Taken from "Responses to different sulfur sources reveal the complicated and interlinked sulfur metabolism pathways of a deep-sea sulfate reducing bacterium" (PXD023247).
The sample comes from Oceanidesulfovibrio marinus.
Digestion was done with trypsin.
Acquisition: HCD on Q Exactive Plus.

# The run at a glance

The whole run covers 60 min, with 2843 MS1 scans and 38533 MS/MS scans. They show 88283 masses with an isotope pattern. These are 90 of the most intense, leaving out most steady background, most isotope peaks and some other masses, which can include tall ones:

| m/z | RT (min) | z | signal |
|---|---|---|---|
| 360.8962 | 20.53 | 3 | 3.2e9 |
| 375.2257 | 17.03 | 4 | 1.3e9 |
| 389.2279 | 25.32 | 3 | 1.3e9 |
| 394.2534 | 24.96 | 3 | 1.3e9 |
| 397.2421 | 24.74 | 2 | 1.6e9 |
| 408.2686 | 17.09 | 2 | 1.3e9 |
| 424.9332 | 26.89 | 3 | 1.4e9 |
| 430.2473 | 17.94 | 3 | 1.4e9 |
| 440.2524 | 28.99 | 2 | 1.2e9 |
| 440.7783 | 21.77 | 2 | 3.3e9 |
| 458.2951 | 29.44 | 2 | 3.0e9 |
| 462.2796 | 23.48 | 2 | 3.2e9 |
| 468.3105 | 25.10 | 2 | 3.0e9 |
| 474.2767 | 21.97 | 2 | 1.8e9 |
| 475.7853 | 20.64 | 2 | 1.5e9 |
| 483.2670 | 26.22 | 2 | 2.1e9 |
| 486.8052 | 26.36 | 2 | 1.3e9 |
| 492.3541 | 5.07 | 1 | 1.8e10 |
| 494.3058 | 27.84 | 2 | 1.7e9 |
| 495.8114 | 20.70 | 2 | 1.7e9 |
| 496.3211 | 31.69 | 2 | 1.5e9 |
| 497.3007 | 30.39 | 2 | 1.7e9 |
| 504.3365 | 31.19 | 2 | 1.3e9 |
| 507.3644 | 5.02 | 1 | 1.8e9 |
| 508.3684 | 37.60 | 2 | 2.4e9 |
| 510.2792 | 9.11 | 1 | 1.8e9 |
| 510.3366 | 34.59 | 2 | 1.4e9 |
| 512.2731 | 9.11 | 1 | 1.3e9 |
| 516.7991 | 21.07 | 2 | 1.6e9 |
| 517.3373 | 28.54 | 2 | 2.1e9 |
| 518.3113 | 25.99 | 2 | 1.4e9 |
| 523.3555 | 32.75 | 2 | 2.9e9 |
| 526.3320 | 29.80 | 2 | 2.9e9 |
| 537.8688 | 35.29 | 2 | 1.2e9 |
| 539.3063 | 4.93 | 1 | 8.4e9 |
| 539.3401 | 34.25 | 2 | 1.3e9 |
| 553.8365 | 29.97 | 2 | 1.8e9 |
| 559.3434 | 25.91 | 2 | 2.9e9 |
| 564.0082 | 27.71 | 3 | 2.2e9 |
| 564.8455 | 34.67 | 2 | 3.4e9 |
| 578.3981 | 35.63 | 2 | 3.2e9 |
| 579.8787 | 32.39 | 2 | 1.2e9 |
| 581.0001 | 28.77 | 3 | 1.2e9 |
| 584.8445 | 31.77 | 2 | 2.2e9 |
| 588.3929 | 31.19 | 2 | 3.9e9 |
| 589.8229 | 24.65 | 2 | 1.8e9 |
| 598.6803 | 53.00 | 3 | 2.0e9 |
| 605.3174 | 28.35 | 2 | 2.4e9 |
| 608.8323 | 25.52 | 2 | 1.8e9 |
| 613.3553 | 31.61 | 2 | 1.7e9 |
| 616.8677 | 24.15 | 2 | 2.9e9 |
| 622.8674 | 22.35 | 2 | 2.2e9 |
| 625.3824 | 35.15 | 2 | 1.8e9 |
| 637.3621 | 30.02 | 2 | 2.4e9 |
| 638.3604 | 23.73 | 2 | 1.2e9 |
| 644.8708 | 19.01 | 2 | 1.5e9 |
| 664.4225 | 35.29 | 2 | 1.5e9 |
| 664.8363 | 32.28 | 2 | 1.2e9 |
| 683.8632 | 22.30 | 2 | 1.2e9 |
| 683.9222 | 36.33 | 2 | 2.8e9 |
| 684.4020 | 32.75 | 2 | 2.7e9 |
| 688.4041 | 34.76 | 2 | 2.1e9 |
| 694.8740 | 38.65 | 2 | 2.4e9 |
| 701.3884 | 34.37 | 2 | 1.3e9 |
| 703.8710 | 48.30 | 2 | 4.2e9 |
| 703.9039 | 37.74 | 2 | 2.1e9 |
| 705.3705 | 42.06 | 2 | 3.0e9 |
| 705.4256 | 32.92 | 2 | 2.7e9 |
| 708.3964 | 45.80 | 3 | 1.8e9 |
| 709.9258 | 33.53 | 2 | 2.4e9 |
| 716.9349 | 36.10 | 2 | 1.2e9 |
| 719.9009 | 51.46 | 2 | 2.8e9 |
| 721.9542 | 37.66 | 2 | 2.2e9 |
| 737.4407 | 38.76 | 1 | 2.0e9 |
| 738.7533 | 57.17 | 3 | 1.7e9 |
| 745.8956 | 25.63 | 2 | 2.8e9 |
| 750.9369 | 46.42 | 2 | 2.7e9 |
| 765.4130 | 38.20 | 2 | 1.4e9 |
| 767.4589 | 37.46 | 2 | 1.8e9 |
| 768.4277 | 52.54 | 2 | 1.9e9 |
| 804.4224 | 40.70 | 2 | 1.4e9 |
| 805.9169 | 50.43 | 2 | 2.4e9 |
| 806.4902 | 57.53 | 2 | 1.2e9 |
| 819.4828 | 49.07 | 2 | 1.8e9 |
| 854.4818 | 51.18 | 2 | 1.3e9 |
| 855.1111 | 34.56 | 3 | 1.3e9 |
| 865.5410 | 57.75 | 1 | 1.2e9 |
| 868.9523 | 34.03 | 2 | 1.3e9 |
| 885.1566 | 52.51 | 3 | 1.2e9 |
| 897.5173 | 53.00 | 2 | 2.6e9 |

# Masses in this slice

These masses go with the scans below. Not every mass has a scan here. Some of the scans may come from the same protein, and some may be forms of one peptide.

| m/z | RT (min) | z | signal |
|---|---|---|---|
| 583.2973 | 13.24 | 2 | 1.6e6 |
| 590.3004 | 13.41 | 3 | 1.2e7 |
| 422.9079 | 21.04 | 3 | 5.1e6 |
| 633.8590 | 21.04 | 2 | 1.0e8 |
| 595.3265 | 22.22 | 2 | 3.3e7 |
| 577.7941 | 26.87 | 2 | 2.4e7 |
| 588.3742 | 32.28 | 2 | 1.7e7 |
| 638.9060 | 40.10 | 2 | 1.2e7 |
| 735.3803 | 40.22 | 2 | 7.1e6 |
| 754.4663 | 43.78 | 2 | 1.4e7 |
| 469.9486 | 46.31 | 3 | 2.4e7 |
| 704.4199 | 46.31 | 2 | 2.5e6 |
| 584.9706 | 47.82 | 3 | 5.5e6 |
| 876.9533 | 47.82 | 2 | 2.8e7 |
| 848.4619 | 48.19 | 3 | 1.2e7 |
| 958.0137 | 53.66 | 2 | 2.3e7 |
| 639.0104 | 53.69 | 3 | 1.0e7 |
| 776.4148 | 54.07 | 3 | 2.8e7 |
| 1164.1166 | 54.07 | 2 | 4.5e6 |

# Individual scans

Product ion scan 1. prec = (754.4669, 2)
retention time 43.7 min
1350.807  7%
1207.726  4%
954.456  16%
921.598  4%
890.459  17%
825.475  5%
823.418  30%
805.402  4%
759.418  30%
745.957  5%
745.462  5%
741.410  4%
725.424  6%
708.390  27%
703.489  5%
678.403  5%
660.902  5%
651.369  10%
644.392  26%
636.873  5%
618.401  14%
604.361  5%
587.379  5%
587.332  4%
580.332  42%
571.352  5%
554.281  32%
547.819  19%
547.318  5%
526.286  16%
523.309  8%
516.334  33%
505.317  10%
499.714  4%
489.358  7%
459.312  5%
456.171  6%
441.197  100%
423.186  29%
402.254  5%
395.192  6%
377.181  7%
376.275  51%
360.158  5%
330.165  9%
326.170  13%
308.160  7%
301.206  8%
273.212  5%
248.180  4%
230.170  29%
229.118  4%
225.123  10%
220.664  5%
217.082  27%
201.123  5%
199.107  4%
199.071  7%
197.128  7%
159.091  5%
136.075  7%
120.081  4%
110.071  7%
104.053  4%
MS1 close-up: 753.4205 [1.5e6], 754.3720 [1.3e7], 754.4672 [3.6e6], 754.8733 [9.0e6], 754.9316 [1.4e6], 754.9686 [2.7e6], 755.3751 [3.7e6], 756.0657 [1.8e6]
ID: [+229.1629]-ATGQFATLLK[+229.1629]
Estimated confidence: 75%
Source protein: 2-oxoacid:acceptor oxidoreductase subunit alpha (E8L03_01995, A0ABX6NB06), if the peptide is right
Explained peaks: 120.081 immonium F, 230.170 whole tag, 273.212 a1, 301.206 b1, 376.275 y1, 402.254 b2, 489.358 y2, 587.332 b4, 604.361 y9^2, 703.489 y4, 745.462 parent-H2O^2, 745.957 parent-NH3^2, 921.598 y6, 1207.726 y9

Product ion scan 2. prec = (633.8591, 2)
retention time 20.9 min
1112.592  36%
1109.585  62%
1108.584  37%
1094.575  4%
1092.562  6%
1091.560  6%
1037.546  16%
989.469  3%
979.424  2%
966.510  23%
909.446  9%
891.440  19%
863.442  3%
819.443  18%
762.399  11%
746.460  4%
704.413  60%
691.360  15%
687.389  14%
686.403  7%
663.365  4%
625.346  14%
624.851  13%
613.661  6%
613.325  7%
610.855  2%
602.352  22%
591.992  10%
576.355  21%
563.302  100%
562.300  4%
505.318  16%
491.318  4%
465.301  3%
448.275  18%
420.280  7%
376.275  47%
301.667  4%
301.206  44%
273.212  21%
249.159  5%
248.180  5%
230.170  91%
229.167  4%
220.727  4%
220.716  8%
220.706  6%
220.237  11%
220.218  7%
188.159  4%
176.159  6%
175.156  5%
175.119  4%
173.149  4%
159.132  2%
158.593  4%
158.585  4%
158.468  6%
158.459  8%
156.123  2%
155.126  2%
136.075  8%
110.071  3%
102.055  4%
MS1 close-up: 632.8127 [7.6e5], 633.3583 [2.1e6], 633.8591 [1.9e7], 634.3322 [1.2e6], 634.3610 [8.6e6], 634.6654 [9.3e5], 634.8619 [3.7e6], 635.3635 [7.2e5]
ID: [+229.1629]-AFDQAEK[+229.1629]
Estimated confidence: 99%
Source protein: 2-oxoacid:acceptor oxidoreductase subunit alpha (E8L03_01995, A0ABX6NB06)
Explained peaks: 102.055 immonium E, 230.170 whole tag, 273.212 a1, 301.206 b1, 376.275 y1, 420.280 a2, 448.275 b2, 505.318 y2, 563.302 b3, 576.355 y3, 624.851 parent-H2O^2, 625.346 parent-NH3^2, 663.365 a4, 686.403 y4-H2O, 687.389 y4-NH3, 691.360 b4, 704.413 y4, 762.399 b5, 819.443 y5, 863.442 a6, 891.440 b6, 966.510 y6

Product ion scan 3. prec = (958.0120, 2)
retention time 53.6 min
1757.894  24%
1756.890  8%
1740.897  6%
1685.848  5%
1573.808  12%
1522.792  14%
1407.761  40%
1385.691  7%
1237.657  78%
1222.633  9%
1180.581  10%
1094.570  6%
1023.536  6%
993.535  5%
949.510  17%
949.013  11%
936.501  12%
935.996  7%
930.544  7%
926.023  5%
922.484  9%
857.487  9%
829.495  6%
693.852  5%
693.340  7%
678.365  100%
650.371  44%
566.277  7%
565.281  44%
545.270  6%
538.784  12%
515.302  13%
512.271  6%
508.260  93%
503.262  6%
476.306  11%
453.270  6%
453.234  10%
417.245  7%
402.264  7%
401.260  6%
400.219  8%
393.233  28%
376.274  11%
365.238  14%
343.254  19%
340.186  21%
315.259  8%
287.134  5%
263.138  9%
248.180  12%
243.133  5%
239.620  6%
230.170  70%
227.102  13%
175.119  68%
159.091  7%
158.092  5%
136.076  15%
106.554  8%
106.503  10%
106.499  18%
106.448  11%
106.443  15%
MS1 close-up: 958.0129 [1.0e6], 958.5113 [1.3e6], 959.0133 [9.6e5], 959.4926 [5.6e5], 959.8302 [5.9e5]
ID: [+229.1629]-YDGLPFTAQYILER
Estimated confidence: 99%
Source protein: 2-oxoacid:acceptor oxidoreductase subunit alpha (E8L03_01995, A0ABX6NB06)
Explained peaks: 136.076 immonium Y, 158.092 y1-NH3, 175.119 y1, 230.170 whole tag, 243.133 int(LE), 287.134 y2-NH3, 365.238 a1, 393.233 b1, 400.219 y3-NH3, 417.245 y3, 508.260 b2, 545.270 int(PFTAQ), 565.281 b3, 650.371 a4, 678.365 b4, 922.484 b6, 949.013 parent-H2O^2, 949.510 parent-H2O^2 M+1, 993.535 y8, 1023.536 b7, 1094.570 b8, 1222.633 b9, 1237.657 y10, 1385.691 b10, 1407.761 y12, 1522.792 y13, 1740.897 b13

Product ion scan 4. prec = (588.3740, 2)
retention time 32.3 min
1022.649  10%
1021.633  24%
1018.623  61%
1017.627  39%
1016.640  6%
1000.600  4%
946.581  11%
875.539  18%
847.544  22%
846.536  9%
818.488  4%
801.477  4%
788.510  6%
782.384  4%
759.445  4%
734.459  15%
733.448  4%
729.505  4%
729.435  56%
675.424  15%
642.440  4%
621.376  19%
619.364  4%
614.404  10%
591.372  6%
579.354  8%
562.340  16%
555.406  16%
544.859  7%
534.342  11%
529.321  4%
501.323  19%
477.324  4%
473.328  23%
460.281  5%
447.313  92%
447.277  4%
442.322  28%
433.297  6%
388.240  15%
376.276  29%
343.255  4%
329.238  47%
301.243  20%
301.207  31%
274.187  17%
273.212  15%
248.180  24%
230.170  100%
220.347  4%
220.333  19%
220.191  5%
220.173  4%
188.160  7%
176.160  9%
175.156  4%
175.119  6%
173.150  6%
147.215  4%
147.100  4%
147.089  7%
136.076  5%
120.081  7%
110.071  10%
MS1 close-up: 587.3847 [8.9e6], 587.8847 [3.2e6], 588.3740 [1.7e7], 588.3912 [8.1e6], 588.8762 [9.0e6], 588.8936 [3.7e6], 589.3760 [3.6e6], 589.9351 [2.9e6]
ID: [+229.1629]-ASLLDAK[+229.1629]
Estimated confidence: 99%
Source protein: Glycoside hydrolase family 15 protein (DQK91_07505, A0A6P1ZJR6)
Explained peaks: 230.170 whole tag, 273.212 a1, 301.207 b1, 376.276 y1, 388.240 b2, 447.313 y2, 473.328 a3, 501.323 b3, 562.340 y3, 614.404 b4, 675.424 y4, 729.435 b5, 788.510 y5, 875.539 y6

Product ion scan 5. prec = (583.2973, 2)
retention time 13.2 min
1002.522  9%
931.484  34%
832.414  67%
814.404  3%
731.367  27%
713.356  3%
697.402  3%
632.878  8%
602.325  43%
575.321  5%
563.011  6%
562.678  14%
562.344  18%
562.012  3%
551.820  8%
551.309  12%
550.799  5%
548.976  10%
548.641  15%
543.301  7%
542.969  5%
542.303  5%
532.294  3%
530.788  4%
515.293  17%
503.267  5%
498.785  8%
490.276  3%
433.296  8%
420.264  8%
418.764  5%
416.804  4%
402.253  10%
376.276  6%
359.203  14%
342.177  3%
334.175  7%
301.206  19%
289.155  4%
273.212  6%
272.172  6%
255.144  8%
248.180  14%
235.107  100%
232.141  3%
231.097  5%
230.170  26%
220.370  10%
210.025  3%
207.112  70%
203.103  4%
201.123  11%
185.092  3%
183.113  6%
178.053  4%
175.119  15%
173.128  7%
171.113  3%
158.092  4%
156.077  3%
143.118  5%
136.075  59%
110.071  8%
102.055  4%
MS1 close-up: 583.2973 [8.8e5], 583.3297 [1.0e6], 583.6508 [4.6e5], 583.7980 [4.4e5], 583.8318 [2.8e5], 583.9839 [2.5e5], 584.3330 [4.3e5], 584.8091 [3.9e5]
ID: YAVTESGVSPR
Estimated confidence: 99%
Source protein: 2-oxoacid:acceptor oxidoreductase subunit alpha (E8L03_01995, A0ABX6NB06)
Explained peaks: 102.055 immonium E, 136.075 immonium Y, 143.118 int(AV-CO), 158.092 y1-NH3, 171.113 int(AV), 173.128 int(VT-CO), 175.119 y1, 183.113 int(VT-H2O), 185.092 int(SP), 201.123 int(VT), 203.103 int(TE-CO), 207.112 a2, 231.097 int(TE), 235.107 b2, 255.144 y2-NH3, 272.172 y2, 334.175 b3, 342.177 y3-NH3, 359.203 y3, 515.293 y5, 602.325 y6, 713.356 y7-H2O, 731.367 y7, 814.404 y8-H2O, 832.414 y8, 931.484 y9, 1002.522 y10

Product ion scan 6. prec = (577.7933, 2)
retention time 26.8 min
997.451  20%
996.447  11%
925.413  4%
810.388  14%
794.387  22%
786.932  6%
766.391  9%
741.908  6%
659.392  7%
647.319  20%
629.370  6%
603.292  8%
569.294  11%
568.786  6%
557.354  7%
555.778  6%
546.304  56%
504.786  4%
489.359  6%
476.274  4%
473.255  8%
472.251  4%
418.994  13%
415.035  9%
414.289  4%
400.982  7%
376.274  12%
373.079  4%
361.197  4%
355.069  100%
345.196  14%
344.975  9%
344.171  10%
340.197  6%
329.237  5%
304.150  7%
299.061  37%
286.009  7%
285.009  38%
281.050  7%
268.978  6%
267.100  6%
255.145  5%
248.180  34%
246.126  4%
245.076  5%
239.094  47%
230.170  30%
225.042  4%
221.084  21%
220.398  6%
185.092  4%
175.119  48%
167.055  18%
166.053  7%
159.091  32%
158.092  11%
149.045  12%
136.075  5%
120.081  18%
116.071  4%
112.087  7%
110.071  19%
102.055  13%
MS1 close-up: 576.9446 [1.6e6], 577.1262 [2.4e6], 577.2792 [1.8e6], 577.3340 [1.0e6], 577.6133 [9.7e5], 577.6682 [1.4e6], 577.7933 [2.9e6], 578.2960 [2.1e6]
ID: [+229.1629]-DTSNFWR
Estimated confidence: 98%
Source protein: Glycoside hydrolase family 15 protein (DQK91_07505, A0A6P1ZJR6)
Explained peaks: 112.087 immonium R-NH3, 120.081 immonium F, 158.092 y1-NH3, 159.091 immonium W, 175.119 y1, 230.170 whole tag, 344.171 y2-NH3, 345.196 b1, 361.197 y2, 568.786 parent-H2O^2, 647.319 b4, 766.391 a5, 794.387 b5, 810.388 y6

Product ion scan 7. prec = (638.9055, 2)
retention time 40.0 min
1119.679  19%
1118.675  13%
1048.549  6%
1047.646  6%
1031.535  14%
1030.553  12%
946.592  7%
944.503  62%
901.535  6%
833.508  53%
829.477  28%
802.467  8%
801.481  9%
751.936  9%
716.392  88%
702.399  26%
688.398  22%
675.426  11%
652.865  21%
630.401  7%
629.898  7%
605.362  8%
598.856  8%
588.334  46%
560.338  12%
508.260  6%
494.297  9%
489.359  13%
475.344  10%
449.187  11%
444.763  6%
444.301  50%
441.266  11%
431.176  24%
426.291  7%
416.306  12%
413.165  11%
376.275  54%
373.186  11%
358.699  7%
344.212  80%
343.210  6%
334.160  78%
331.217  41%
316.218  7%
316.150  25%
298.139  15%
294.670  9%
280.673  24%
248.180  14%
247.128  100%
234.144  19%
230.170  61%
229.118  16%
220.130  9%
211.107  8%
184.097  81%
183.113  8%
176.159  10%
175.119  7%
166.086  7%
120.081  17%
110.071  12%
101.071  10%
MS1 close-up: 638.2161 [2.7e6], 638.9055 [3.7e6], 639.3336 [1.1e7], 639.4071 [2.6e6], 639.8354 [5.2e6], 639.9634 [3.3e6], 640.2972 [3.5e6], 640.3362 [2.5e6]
ID: [+229.1629]-TLPNFVK[+229.1629]
Estimated confidence: 85%
Source protein: Uncharacterized protein (DQK91_00940, A0A6P1ZL64)
Explained peaks: 120.081 immonium F, 230.170 whole tag, 331.217 b1, 376.275 y1, 416.306 a2, 426.291 b2-H2O, 444.301 b2, 475.344 y2, 629.898 parent-H2O^2, 630.401 parent-H2O^2 M+1, 802.467 b5, 833.508 y5, 901.535 b6, 946.592 y6

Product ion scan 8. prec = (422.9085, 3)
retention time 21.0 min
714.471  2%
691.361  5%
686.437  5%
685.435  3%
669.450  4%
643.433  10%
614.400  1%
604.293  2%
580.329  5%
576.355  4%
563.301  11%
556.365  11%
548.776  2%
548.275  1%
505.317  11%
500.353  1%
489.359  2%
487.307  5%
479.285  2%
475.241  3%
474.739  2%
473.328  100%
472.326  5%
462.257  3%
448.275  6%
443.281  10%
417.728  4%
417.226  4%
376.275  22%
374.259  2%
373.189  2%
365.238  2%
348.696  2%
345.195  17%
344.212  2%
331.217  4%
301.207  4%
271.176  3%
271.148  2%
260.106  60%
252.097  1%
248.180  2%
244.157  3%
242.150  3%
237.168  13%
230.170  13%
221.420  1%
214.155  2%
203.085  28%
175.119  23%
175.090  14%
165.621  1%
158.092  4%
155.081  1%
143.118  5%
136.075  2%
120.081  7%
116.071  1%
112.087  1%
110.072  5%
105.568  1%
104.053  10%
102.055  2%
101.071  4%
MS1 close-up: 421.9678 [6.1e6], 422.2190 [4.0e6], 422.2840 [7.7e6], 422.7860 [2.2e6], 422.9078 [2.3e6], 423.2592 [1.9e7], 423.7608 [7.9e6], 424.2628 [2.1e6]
The same neutral mass as scan 2, in a different charge state and at about the same time. Shared peaks include scan 2's b1, b2, b3, b4, y1, y2 and y3.
ID: [+229.1629]-AFDQAEK[+229.1629]
Estimated confidence: 99%
Source protein: 2-oxoacid:acceptor oxidoreductase subunit alpha (E8L03_01995, A0ABX6NB06)
Explained peaks: 101.071 immonium Q, 102.055 immonium E, 120.081 immonium F, 230.170 whole tag, 244.157 y2-H2O^2, 301.207 b1, 376.275 y1, 448.275 b2, 475.241 y6-NH3^2, 487.307 y2-H2O, 505.317 y2, 563.301 b3, 576.355 y3, 691.361 b4

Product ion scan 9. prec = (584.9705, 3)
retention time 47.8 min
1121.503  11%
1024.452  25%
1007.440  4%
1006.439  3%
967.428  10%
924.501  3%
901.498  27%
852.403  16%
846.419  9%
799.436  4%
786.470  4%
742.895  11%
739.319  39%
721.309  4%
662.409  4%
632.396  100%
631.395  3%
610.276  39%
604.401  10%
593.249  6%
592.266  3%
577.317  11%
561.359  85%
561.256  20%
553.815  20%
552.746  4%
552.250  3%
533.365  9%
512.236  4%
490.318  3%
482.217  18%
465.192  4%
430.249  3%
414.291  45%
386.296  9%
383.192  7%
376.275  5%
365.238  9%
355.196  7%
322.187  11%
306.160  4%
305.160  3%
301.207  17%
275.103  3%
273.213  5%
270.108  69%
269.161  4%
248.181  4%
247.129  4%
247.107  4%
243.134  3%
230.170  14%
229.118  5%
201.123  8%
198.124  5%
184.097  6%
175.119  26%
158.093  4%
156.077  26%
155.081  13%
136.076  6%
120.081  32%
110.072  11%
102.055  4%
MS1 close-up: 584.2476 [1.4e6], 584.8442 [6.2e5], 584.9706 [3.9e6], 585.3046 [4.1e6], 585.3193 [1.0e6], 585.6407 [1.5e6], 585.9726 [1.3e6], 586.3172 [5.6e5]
ID: [+229.1629]-AIFAPGDLEQC[+57.0215]FR
Estimated confidence: 99%
Source protein: 2-oxoacid:acceptor oxidoreductase subunit alpha (E8L03_01995, A0ABX6NB06)
Explained peaks: 102.055 immonium E, 120.081 immonium F, 155.081 int(PG), 158.093 y1-NH3, 175.119 y1, 201.123 int(DL-CO), 229.118 int(DL), 230.170 whole tag, 243.134 int(LE), 270.108 int(PGD), 273.213 a1, 301.207 b1, 305.160 y2-NH3, 322.187 y2, 383.192 int(PGDL), 386.296 a2, 414.291 b2, 465.192 y3-NH3, 482.217 y3, 512.236 int(PGDLE), 533.365 a3, 552.250 y9-H2O^2, 552.746 y9-NH3^2, 561.256 y9^2, 561.359 b3, 592.266 y4-H2O, 593.249 y4-NH3, 604.401 a4, 610.276 y4, 632.396 b4, 721.309 y5-H2O, 739.319 y5, 786.470 b6, 852.403 y6, 901.498 b7, 967.428 y7, 1006.439 y8-H2O, 1007.440 y8-H2O M+1, 1024.452 y8, 1121.503 y9

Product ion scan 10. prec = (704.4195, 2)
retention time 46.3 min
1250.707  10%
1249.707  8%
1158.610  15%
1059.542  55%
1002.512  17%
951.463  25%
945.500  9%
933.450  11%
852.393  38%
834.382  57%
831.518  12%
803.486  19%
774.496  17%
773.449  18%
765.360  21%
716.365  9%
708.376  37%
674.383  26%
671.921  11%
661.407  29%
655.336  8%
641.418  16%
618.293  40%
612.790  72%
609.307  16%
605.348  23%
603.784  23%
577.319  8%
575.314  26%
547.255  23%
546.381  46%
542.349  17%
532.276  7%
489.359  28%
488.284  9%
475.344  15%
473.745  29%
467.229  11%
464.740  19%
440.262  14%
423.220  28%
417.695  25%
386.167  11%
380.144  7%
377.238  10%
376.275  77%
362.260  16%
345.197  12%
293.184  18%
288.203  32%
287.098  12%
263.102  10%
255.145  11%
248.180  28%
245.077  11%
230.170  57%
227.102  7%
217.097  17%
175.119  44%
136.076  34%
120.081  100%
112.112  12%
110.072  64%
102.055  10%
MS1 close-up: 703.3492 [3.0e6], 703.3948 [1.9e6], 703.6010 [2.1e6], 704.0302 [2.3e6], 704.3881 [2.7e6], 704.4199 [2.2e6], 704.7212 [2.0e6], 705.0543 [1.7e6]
ID: [+229.1629]-FLDLLHPAPR
Estimated confidence: 99%
Source protein: Undecaprenyl-diphosphatase (uppP, A0ABX6NBW7)
Explained peaks: 110.072 immonium H, 120.081 immonium F, 175.119 y1, 230.170 whole tag, 255.145 y2-NH3, 377.238 b1, 440.262 y4, 577.319 y5, 605.348 b3, 803.486 y7, 831.518 b5

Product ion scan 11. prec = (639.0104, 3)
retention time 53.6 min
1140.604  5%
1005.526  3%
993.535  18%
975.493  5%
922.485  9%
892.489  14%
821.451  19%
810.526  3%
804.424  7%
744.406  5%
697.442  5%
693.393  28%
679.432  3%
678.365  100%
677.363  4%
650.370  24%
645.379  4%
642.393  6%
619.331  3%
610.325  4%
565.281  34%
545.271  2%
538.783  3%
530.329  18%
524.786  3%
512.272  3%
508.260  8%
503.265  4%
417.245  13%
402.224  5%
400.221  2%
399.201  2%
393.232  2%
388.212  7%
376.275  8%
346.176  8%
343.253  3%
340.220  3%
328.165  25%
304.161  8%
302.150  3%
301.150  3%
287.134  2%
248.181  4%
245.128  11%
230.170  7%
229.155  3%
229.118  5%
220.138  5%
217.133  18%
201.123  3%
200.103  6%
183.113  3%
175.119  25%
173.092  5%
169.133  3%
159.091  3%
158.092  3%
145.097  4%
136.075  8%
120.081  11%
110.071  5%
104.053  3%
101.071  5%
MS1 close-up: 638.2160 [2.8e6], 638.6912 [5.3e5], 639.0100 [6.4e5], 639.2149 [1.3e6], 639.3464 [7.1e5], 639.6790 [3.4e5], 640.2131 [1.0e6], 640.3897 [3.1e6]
The same neutral mass as scan 3, at another charge and at about the same time. Recurring here: that scan's b1, b2, b3, b4, b6, y1, y3 and y8.
ID: [+229.1629]-YDGLPFTAQYILER
Estimated confidence: 99%
Source protein: 2-oxoacid:acceptor oxidoreductase subunit alpha (E8L03_01995, A0ABX6NB06)
Explained peaks: 101.071 immonium Q, 120.081 immonium F, 136.075 immonium Y, 145.097 int(TA-CO), 158.092 y1-NH3, 173.092 int(TA), 175.119 y1, 200.103 int(AQ), 217.133 int(PF-CO), 230.170 whole tag, 245.128 int(PF), 287.134 y2-NH3, 301.150 int(TAQ), 304.161 y2, 328.165 int(PFT-H2O), 346.176 int(PFT), 393.232 b1, 400.221 y3-NH3, 402.224 y6-H2O^2, 417.245 y3, 508.260 b2, 530.329 y4, 545.271 int(PFTAQ), 565.281 b3, 610.325 y10-H2O^2, 619.331 y10^2, 650.370 a4, 678.365 b4, 693.393 y5, 804.424 y6-NH3, 821.451 y6, 892.489 y7, 922.485 b6, 993.535 y8, 1005.526 b7-H2O, 1140.604 y9

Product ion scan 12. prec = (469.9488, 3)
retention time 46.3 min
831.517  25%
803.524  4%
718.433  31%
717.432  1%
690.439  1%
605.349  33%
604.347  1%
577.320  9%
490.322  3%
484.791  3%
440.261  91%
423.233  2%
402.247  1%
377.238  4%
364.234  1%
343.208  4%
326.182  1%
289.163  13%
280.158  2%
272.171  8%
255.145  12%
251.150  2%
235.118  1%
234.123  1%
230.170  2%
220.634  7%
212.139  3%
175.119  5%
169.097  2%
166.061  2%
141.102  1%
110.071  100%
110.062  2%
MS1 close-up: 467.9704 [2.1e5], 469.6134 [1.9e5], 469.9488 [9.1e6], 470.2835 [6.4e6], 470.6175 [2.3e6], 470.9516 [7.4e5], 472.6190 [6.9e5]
Same neutral mass as scan 10, in a different charge state and at about the same time. Recurring here: that scan's b1, b3, b5, y1, y4 and y5.
ID: [+229.1629]-FLDLLHPAPR
Estimated confidence: 99%
Source protein: Undecaprenyl-diphosphatase (uppP, A0ABX6NBW7)
Explained peaks: 110.071 immonium H, 141.102 int(PA-CO), 169.097 int(PA), 175.119 y1, 220.634 y4^2, 230.170 whole tag, 235.118 int(HP), 251.150 int(LH), 255.145 y2-NH3, 272.171 y2, 289.163 y5^2, 326.182 y3-NH3, 343.208 y3, 364.234 int(LLH), 377.238 b1, 402.247 y7^2, 423.233 y4-NH3, 440.261 y4, 484.791 b6^2, 490.322 b2, 577.320 y5, 605.349 b3, 690.439 a4, 718.433 b4, 803.524 a5, 831.517 b5

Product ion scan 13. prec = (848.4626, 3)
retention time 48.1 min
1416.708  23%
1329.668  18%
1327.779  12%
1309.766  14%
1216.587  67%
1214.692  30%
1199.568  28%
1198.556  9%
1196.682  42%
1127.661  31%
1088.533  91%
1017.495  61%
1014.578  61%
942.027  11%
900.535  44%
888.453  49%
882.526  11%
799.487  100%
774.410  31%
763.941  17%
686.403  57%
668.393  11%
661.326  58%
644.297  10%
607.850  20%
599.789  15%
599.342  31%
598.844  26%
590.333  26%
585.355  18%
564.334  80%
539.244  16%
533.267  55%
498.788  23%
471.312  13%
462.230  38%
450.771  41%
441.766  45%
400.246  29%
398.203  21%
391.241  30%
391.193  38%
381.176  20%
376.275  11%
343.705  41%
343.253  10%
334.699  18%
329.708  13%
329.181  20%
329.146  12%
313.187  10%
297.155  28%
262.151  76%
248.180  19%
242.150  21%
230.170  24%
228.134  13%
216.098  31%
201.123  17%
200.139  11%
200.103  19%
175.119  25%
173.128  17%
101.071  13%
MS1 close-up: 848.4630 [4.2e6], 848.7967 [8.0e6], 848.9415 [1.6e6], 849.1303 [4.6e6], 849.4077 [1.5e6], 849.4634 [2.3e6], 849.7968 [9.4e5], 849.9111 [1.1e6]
ID: [+229.1629]-LQNTITNLSIQAENLQAAESR
Estimated confidence: 99%
Source protein: Flagellin (DQK91_02060, A0A6P1ZLN9)
Explained peaks: 101.071 immonium Q, 173.128 int(LS-CO), 175.119 y1, 200.103 int(QA), 200.139 int(NL-CO), 201.123 int(LS), 216.098 int(NT), 228.134 int(NL), 230.170 whole tag, 242.150 int(IQ), 262.151 y2, 313.187 int(IQA), 329.146 int(QAE), 329.181 int(NTI), 343.253 b1, 391.193 y3, 462.230 y4, 471.312 b2, 533.267 y5, 585.355 b3, 599.789 y11-H2O^2, 644.297 y6-NH3, 661.326 y6, 668.393 b4-H2O, 686.403 b4, 774.410 y7, 799.487 b5, 882.526 b6-H2O, 888.453 y8, 900.535 b6, 1014.578 b7, 1017.495 y9, 1088.533 y10, 1127.661 b8, 1196.682 b9-H2O, 1199.568 y11-NH3, 1214.692 b9, 1216.587 y11, 1309.766 b10-H2O, 1327.779 b10, 1329.668 y12, 1416.708 y13

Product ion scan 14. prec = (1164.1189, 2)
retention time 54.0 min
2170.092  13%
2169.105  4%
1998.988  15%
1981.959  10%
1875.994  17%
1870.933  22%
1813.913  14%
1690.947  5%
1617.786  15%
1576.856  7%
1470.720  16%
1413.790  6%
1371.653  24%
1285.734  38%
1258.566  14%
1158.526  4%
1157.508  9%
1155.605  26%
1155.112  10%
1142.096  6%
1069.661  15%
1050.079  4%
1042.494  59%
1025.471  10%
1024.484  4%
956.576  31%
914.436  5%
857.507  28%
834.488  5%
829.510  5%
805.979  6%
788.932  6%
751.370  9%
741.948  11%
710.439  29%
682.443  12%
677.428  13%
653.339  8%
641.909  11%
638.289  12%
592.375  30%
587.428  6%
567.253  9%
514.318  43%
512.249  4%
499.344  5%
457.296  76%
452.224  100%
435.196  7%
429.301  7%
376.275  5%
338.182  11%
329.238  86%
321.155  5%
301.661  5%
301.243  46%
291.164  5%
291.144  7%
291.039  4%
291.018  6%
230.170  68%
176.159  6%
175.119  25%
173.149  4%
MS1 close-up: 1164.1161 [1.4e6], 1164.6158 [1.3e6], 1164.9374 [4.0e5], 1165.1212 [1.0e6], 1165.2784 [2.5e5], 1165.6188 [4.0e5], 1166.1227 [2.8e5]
ID: [+229.1629]-VQGPVFVLTDQYLADNYR
Estimated confidence: 99%
Source protein: 2-oxoacid:acceptor oxidoreductase subunit alpha (E8L03_01995, A0ABX6NB06)
Explained peaks: 175.119 y1, 230.170 whole tag, 301.243 a1, 321.155 y2-NH3, 329.238 b1, 338.182 y2, 429.301 a2, 435.196 y3-NH3, 452.224 y3, 457.296 b2, 514.318 b3, 567.253 y4, 638.289 y5, 682.443 a5, 710.439 b5, 751.370 y6, 829.510 a6, 857.507 b6, 914.436 y7, 956.576 b7, 1024.484 y8-H2O, 1025.471 y8-NH3, 1042.494 y8, 1069.661 b8, 1155.112 parent-H2O^2, 1155.605 parent-NH3^2, 1258.566 y10, 1285.734 b10, 1371.653 y11, 1413.790 b11, 1470.720 y12, 1576.856 b12, 1617.786 y13, 1813.913 y15, 1870.933 y16, 1875.994 b15, 1981.959 y17-NH3, 1998.988 y17

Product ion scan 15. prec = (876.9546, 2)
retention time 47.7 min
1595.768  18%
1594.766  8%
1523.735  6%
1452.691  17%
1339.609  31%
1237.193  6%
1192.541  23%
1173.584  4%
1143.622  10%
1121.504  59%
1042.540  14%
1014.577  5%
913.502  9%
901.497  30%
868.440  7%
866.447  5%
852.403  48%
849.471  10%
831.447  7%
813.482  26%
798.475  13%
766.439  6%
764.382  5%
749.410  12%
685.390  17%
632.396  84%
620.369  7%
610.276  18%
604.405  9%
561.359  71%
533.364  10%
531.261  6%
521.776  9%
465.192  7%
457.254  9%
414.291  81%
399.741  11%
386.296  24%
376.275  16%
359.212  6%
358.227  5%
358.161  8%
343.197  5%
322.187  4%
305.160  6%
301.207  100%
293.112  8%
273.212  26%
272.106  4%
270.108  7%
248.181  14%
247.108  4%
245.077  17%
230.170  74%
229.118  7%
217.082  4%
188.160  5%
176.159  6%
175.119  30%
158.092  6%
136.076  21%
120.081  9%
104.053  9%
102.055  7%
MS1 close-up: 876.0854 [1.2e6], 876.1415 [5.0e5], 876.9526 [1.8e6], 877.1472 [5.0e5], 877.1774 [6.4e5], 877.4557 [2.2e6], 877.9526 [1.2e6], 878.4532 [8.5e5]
Same neutral mass as scan 9, in a different charge state and at about the same time. The peaks in common include scan 9's b3, b4, b7, y1, y2, y4, y6 and y9.
ID: [+229.1629]-AIFAPGDLEQC[+57.0215]FR
Estimated confidence: 99%
Source protein: 2-oxoacid:acceptor oxidoreductase subunit alpha (E8L03_01995, A0ABX6NB06)
Explained peaks: 102.055 immonium E, 120.081 immonium F, 158.092 y1-NH3, 175.119 y1, 229.118 int(DL), 230.170 whole tag, 270.108 int(PGD), 273.212 a1, 301.207 b1, 305.160 y2-NH3, 322.187 y2, 358.161 int(DLE), 386.296 a2, 414.291 b2, 465.192 y3-NH3, 533.364 a3, 561.359 b3, 604.405 a4, 610.276 y4, 632.396 b4, 852.403 y6, 868.440 parent-NH3^2, 901.497 b7, 1014.577 b8, 1121.504 y9, 1143.622 b9, 1192.541 y10, 1339.609 y11, 1452.691 y12

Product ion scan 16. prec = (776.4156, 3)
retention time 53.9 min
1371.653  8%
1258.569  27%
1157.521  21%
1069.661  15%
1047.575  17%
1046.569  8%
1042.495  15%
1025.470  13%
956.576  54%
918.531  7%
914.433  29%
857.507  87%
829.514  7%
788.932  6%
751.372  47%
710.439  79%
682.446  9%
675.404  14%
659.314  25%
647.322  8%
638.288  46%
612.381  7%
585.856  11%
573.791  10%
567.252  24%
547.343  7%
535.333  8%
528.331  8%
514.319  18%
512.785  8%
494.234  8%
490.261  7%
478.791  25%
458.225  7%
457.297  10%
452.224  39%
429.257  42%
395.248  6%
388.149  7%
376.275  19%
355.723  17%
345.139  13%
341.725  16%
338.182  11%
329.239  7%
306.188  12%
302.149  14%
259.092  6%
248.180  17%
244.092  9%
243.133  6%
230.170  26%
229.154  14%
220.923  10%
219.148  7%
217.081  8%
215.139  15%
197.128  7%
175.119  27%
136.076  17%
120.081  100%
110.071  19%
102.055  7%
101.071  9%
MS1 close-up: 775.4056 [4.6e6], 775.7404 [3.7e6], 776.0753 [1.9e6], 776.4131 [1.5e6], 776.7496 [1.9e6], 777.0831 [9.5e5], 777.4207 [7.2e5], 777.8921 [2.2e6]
Same neutral mass as scan 14, in a different charge state and at about the same time. Shared peaks include that scan's y3, y4, y5, y6, y7, y8, y10 and y11.
ID: [+229.1629]-VQGPVFVLTDQYLADNYR
Estimated confidence: 99%
Source protein: 2-oxoacid:acceptor oxidoreductase subunit alpha (E8L03_01995, A0ABX6NB06)
Explained peaks: 101.071 immonium Q, 120.081 immonium F, 136.076 immonium Y, 175.119 y1, 197.128 int(PV), 215.139 int(LT), 217.081 int(TD), 230.170 whole tag, 244.092 int(DQ), 329.239 b1, 338.182 y2, 345.139 int(TDQ), 452.224 y3, 457.297 b2, 458.225 int(LTDQ), 514.319 b3, 567.252 y4, 638.288 y5, 682.446 a5, 710.439 b5, 751.372 y6, 829.514 a6, 857.507 b6, 914.433 y7, 956.576 b7, 1025.470 y8-NH3, 1042.495 y8, 1069.661 b8, 1157.521 y9, 1258.569 y10, 1371.653 y11

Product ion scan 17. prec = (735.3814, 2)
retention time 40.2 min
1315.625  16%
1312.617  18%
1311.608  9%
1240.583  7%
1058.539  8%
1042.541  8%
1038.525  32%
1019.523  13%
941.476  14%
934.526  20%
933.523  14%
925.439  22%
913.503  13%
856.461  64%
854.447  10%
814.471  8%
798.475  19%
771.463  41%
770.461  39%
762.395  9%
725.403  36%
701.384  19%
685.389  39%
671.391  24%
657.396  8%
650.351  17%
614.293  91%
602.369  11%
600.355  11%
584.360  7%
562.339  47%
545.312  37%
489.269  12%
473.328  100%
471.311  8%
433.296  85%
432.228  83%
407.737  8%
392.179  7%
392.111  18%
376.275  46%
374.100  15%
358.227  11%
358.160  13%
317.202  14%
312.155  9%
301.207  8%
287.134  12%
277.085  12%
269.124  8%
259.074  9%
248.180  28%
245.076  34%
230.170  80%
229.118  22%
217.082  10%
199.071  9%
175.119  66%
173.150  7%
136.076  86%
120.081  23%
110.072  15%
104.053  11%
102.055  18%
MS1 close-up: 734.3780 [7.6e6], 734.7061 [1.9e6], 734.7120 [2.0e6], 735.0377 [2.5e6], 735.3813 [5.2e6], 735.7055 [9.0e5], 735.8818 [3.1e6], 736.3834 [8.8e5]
ID: [+229.1629]-SDLPVDYFER
Estimated confidence: 99%
Source protein: Glycosyl transferase family 2 (DQK91_05420, A0A6P1ZKH1)
Explained peaks: 102.055 immonium E, 120.081 immonium F, 136.076 immonium Y, 175.119 y1, 230.170 whole tag, 287.134 y2-NH3, 312.155 int(PVD), 317.202 b1, 432.228 b2, 545.312 b3, 614.293 y4, 856.461 b6, 925.439 y7, 1019.523 b7, 1038.525 y8

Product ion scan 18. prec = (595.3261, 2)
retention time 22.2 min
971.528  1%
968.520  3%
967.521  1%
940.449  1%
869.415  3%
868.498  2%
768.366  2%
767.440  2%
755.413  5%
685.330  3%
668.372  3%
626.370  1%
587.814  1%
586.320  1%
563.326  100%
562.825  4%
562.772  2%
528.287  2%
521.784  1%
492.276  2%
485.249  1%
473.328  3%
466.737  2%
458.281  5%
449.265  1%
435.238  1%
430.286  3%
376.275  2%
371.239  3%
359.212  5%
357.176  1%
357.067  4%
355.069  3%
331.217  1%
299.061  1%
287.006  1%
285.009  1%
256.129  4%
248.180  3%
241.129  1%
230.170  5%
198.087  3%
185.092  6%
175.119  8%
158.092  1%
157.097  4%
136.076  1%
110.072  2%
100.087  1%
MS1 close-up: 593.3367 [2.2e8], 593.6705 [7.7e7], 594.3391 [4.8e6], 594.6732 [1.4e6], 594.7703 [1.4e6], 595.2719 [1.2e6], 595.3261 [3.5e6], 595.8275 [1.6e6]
ID: [+229.1629]-EVPAELM[+15.9949]R
Estimated confidence: 99%
Source protein: 2-oxoacid:acceptor oxidoreductase subunit alpha (E8L03_01995, A0ABX6NB06)
Explained peaks: 158.092 y1-NH3, 175.119 y1, 230.170 whole tag, 331.217 a1, 359.212 b1, 371.239 y3-CH4SO, 430.286 a2, 435.238 y3, 458.281 b2, 563.326 parent-CH4SO^2, 586.320 parent-H2O^2, 626.370 b4, 668.372 y6-CH4SO, 755.413 b5, 767.440 y7-CH4SO, 868.498 b6

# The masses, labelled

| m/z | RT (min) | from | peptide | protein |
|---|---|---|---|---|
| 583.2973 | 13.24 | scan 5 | YAVTESGVSPR | 2-oxoacid:acceptor oxidoreductase subunit alpha (A0ABX6NB06) |
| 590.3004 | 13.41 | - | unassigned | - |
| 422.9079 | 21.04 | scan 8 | [+229.1629]-AFDQAEK[+229.1629] | 2-oxoacid:acceptor oxidoreductase subunit alpha (A0ABX6NB06) |
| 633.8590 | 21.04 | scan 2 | [+229.1629]-AFDQAEK[+229.1629] | 2-oxoacid:acceptor oxidoreductase subunit alpha (A0ABX6NB06) |
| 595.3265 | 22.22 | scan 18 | [+229.1629]-EVPAELM[+15.9949]R | 2-oxoacid:acceptor oxidoreductase subunit alpha (A0ABX6NB06) |
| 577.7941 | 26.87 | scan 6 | [+229.1629]-DTSNFWR | Glycoside hydrolase family 15 protein (A0A6P1ZJR6) |
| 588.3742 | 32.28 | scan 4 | [+229.1629]-ASLLDAK[+229.1629] | Glycoside hydrolase family 15 protein (A0A6P1ZJR6) |
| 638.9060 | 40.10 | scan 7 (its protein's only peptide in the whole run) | [+229.1629]-TLPNFVK[+229.1629] | Uncharacterized protein (A0A6P1ZL64) (rests on one peptide) |
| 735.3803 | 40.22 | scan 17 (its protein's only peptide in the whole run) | [+229.1629]-SDLPVDYFER | Glycosyl transferase family 2 (A0A6P1ZKH1) (rests on one peptide) |
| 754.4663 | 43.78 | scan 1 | [+229.1629]-ATGQFATLLK[+229.1629] (uncertain) | 2-oxoacid:acceptor oxidoreductase subunit alpha (A0ABX6NB06), if the peptide is right |
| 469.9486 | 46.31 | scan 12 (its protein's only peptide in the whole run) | [+229.1629]-FLDLLHPAPR | uppP (rests on one peptide) |
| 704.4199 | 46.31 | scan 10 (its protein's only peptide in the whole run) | [+229.1629]-FLDLLHPAPR | uppP (rests on one peptide) |
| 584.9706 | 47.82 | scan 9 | [+229.1629]-AIFAPGDLEQC[+57.0215]FR | 2-oxoacid:acceptor oxidoreductase subunit alpha (A0ABX6NB06) |
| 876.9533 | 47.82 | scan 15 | [+229.1629]-AIFAPGDLEQC[+57.0215]FR | 2-oxoacid:acceptor oxidoreductase subunit alpha (A0ABX6NB06) |
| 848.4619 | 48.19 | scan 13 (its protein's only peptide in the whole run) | [+229.1629]-LQNTITNLSIQAENLQAAESR | Flagellin (A0A6P1ZLN9) (rests on one peptide) |
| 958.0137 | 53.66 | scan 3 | [+229.1629]-YDGLPFTAQYILER | 2-oxoacid:acceptor oxidoreductase subunit alpha (A0ABX6NB06) |
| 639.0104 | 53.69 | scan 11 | [+229.1629]-YDGLPFTAQYILER | 2-oxoacid:acceptor oxidoreductase subunit alpha (A0ABX6NB06) |
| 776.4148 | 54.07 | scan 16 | [+229.1629]-VQGPVFVLTDQYLADNYR | 2-oxoacid:acceptor oxidoreductase subunit alpha (A0ABX6NB06) |
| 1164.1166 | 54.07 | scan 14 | [+229.1629]-VQGPVFVLTDQYLADNYR | 2-oxoacid:acceptor oxidoreductase subunit alpha (A0ABX6NB06) |

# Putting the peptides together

- Scans 2, 3, 5, 8, 9, 11, 14, 15, 16 and 18: 6 peptides of 2-oxoacid:acceptor oxidoreductase subunit alpha (E8L03_01995, A0ABX6NB06). These scans cover residues 138-145, 323-335, 340-364, 393-403 and 546-559 of its 561 residues. Scan 1 may belong here too.
- Scans 4 and 6: 2 peptides of Glycoside hydrolase family 15 protein (DQK91_07505, A0A6P1ZJR6). These scans cover residues 47-53 and 211-217 of its 621 residues.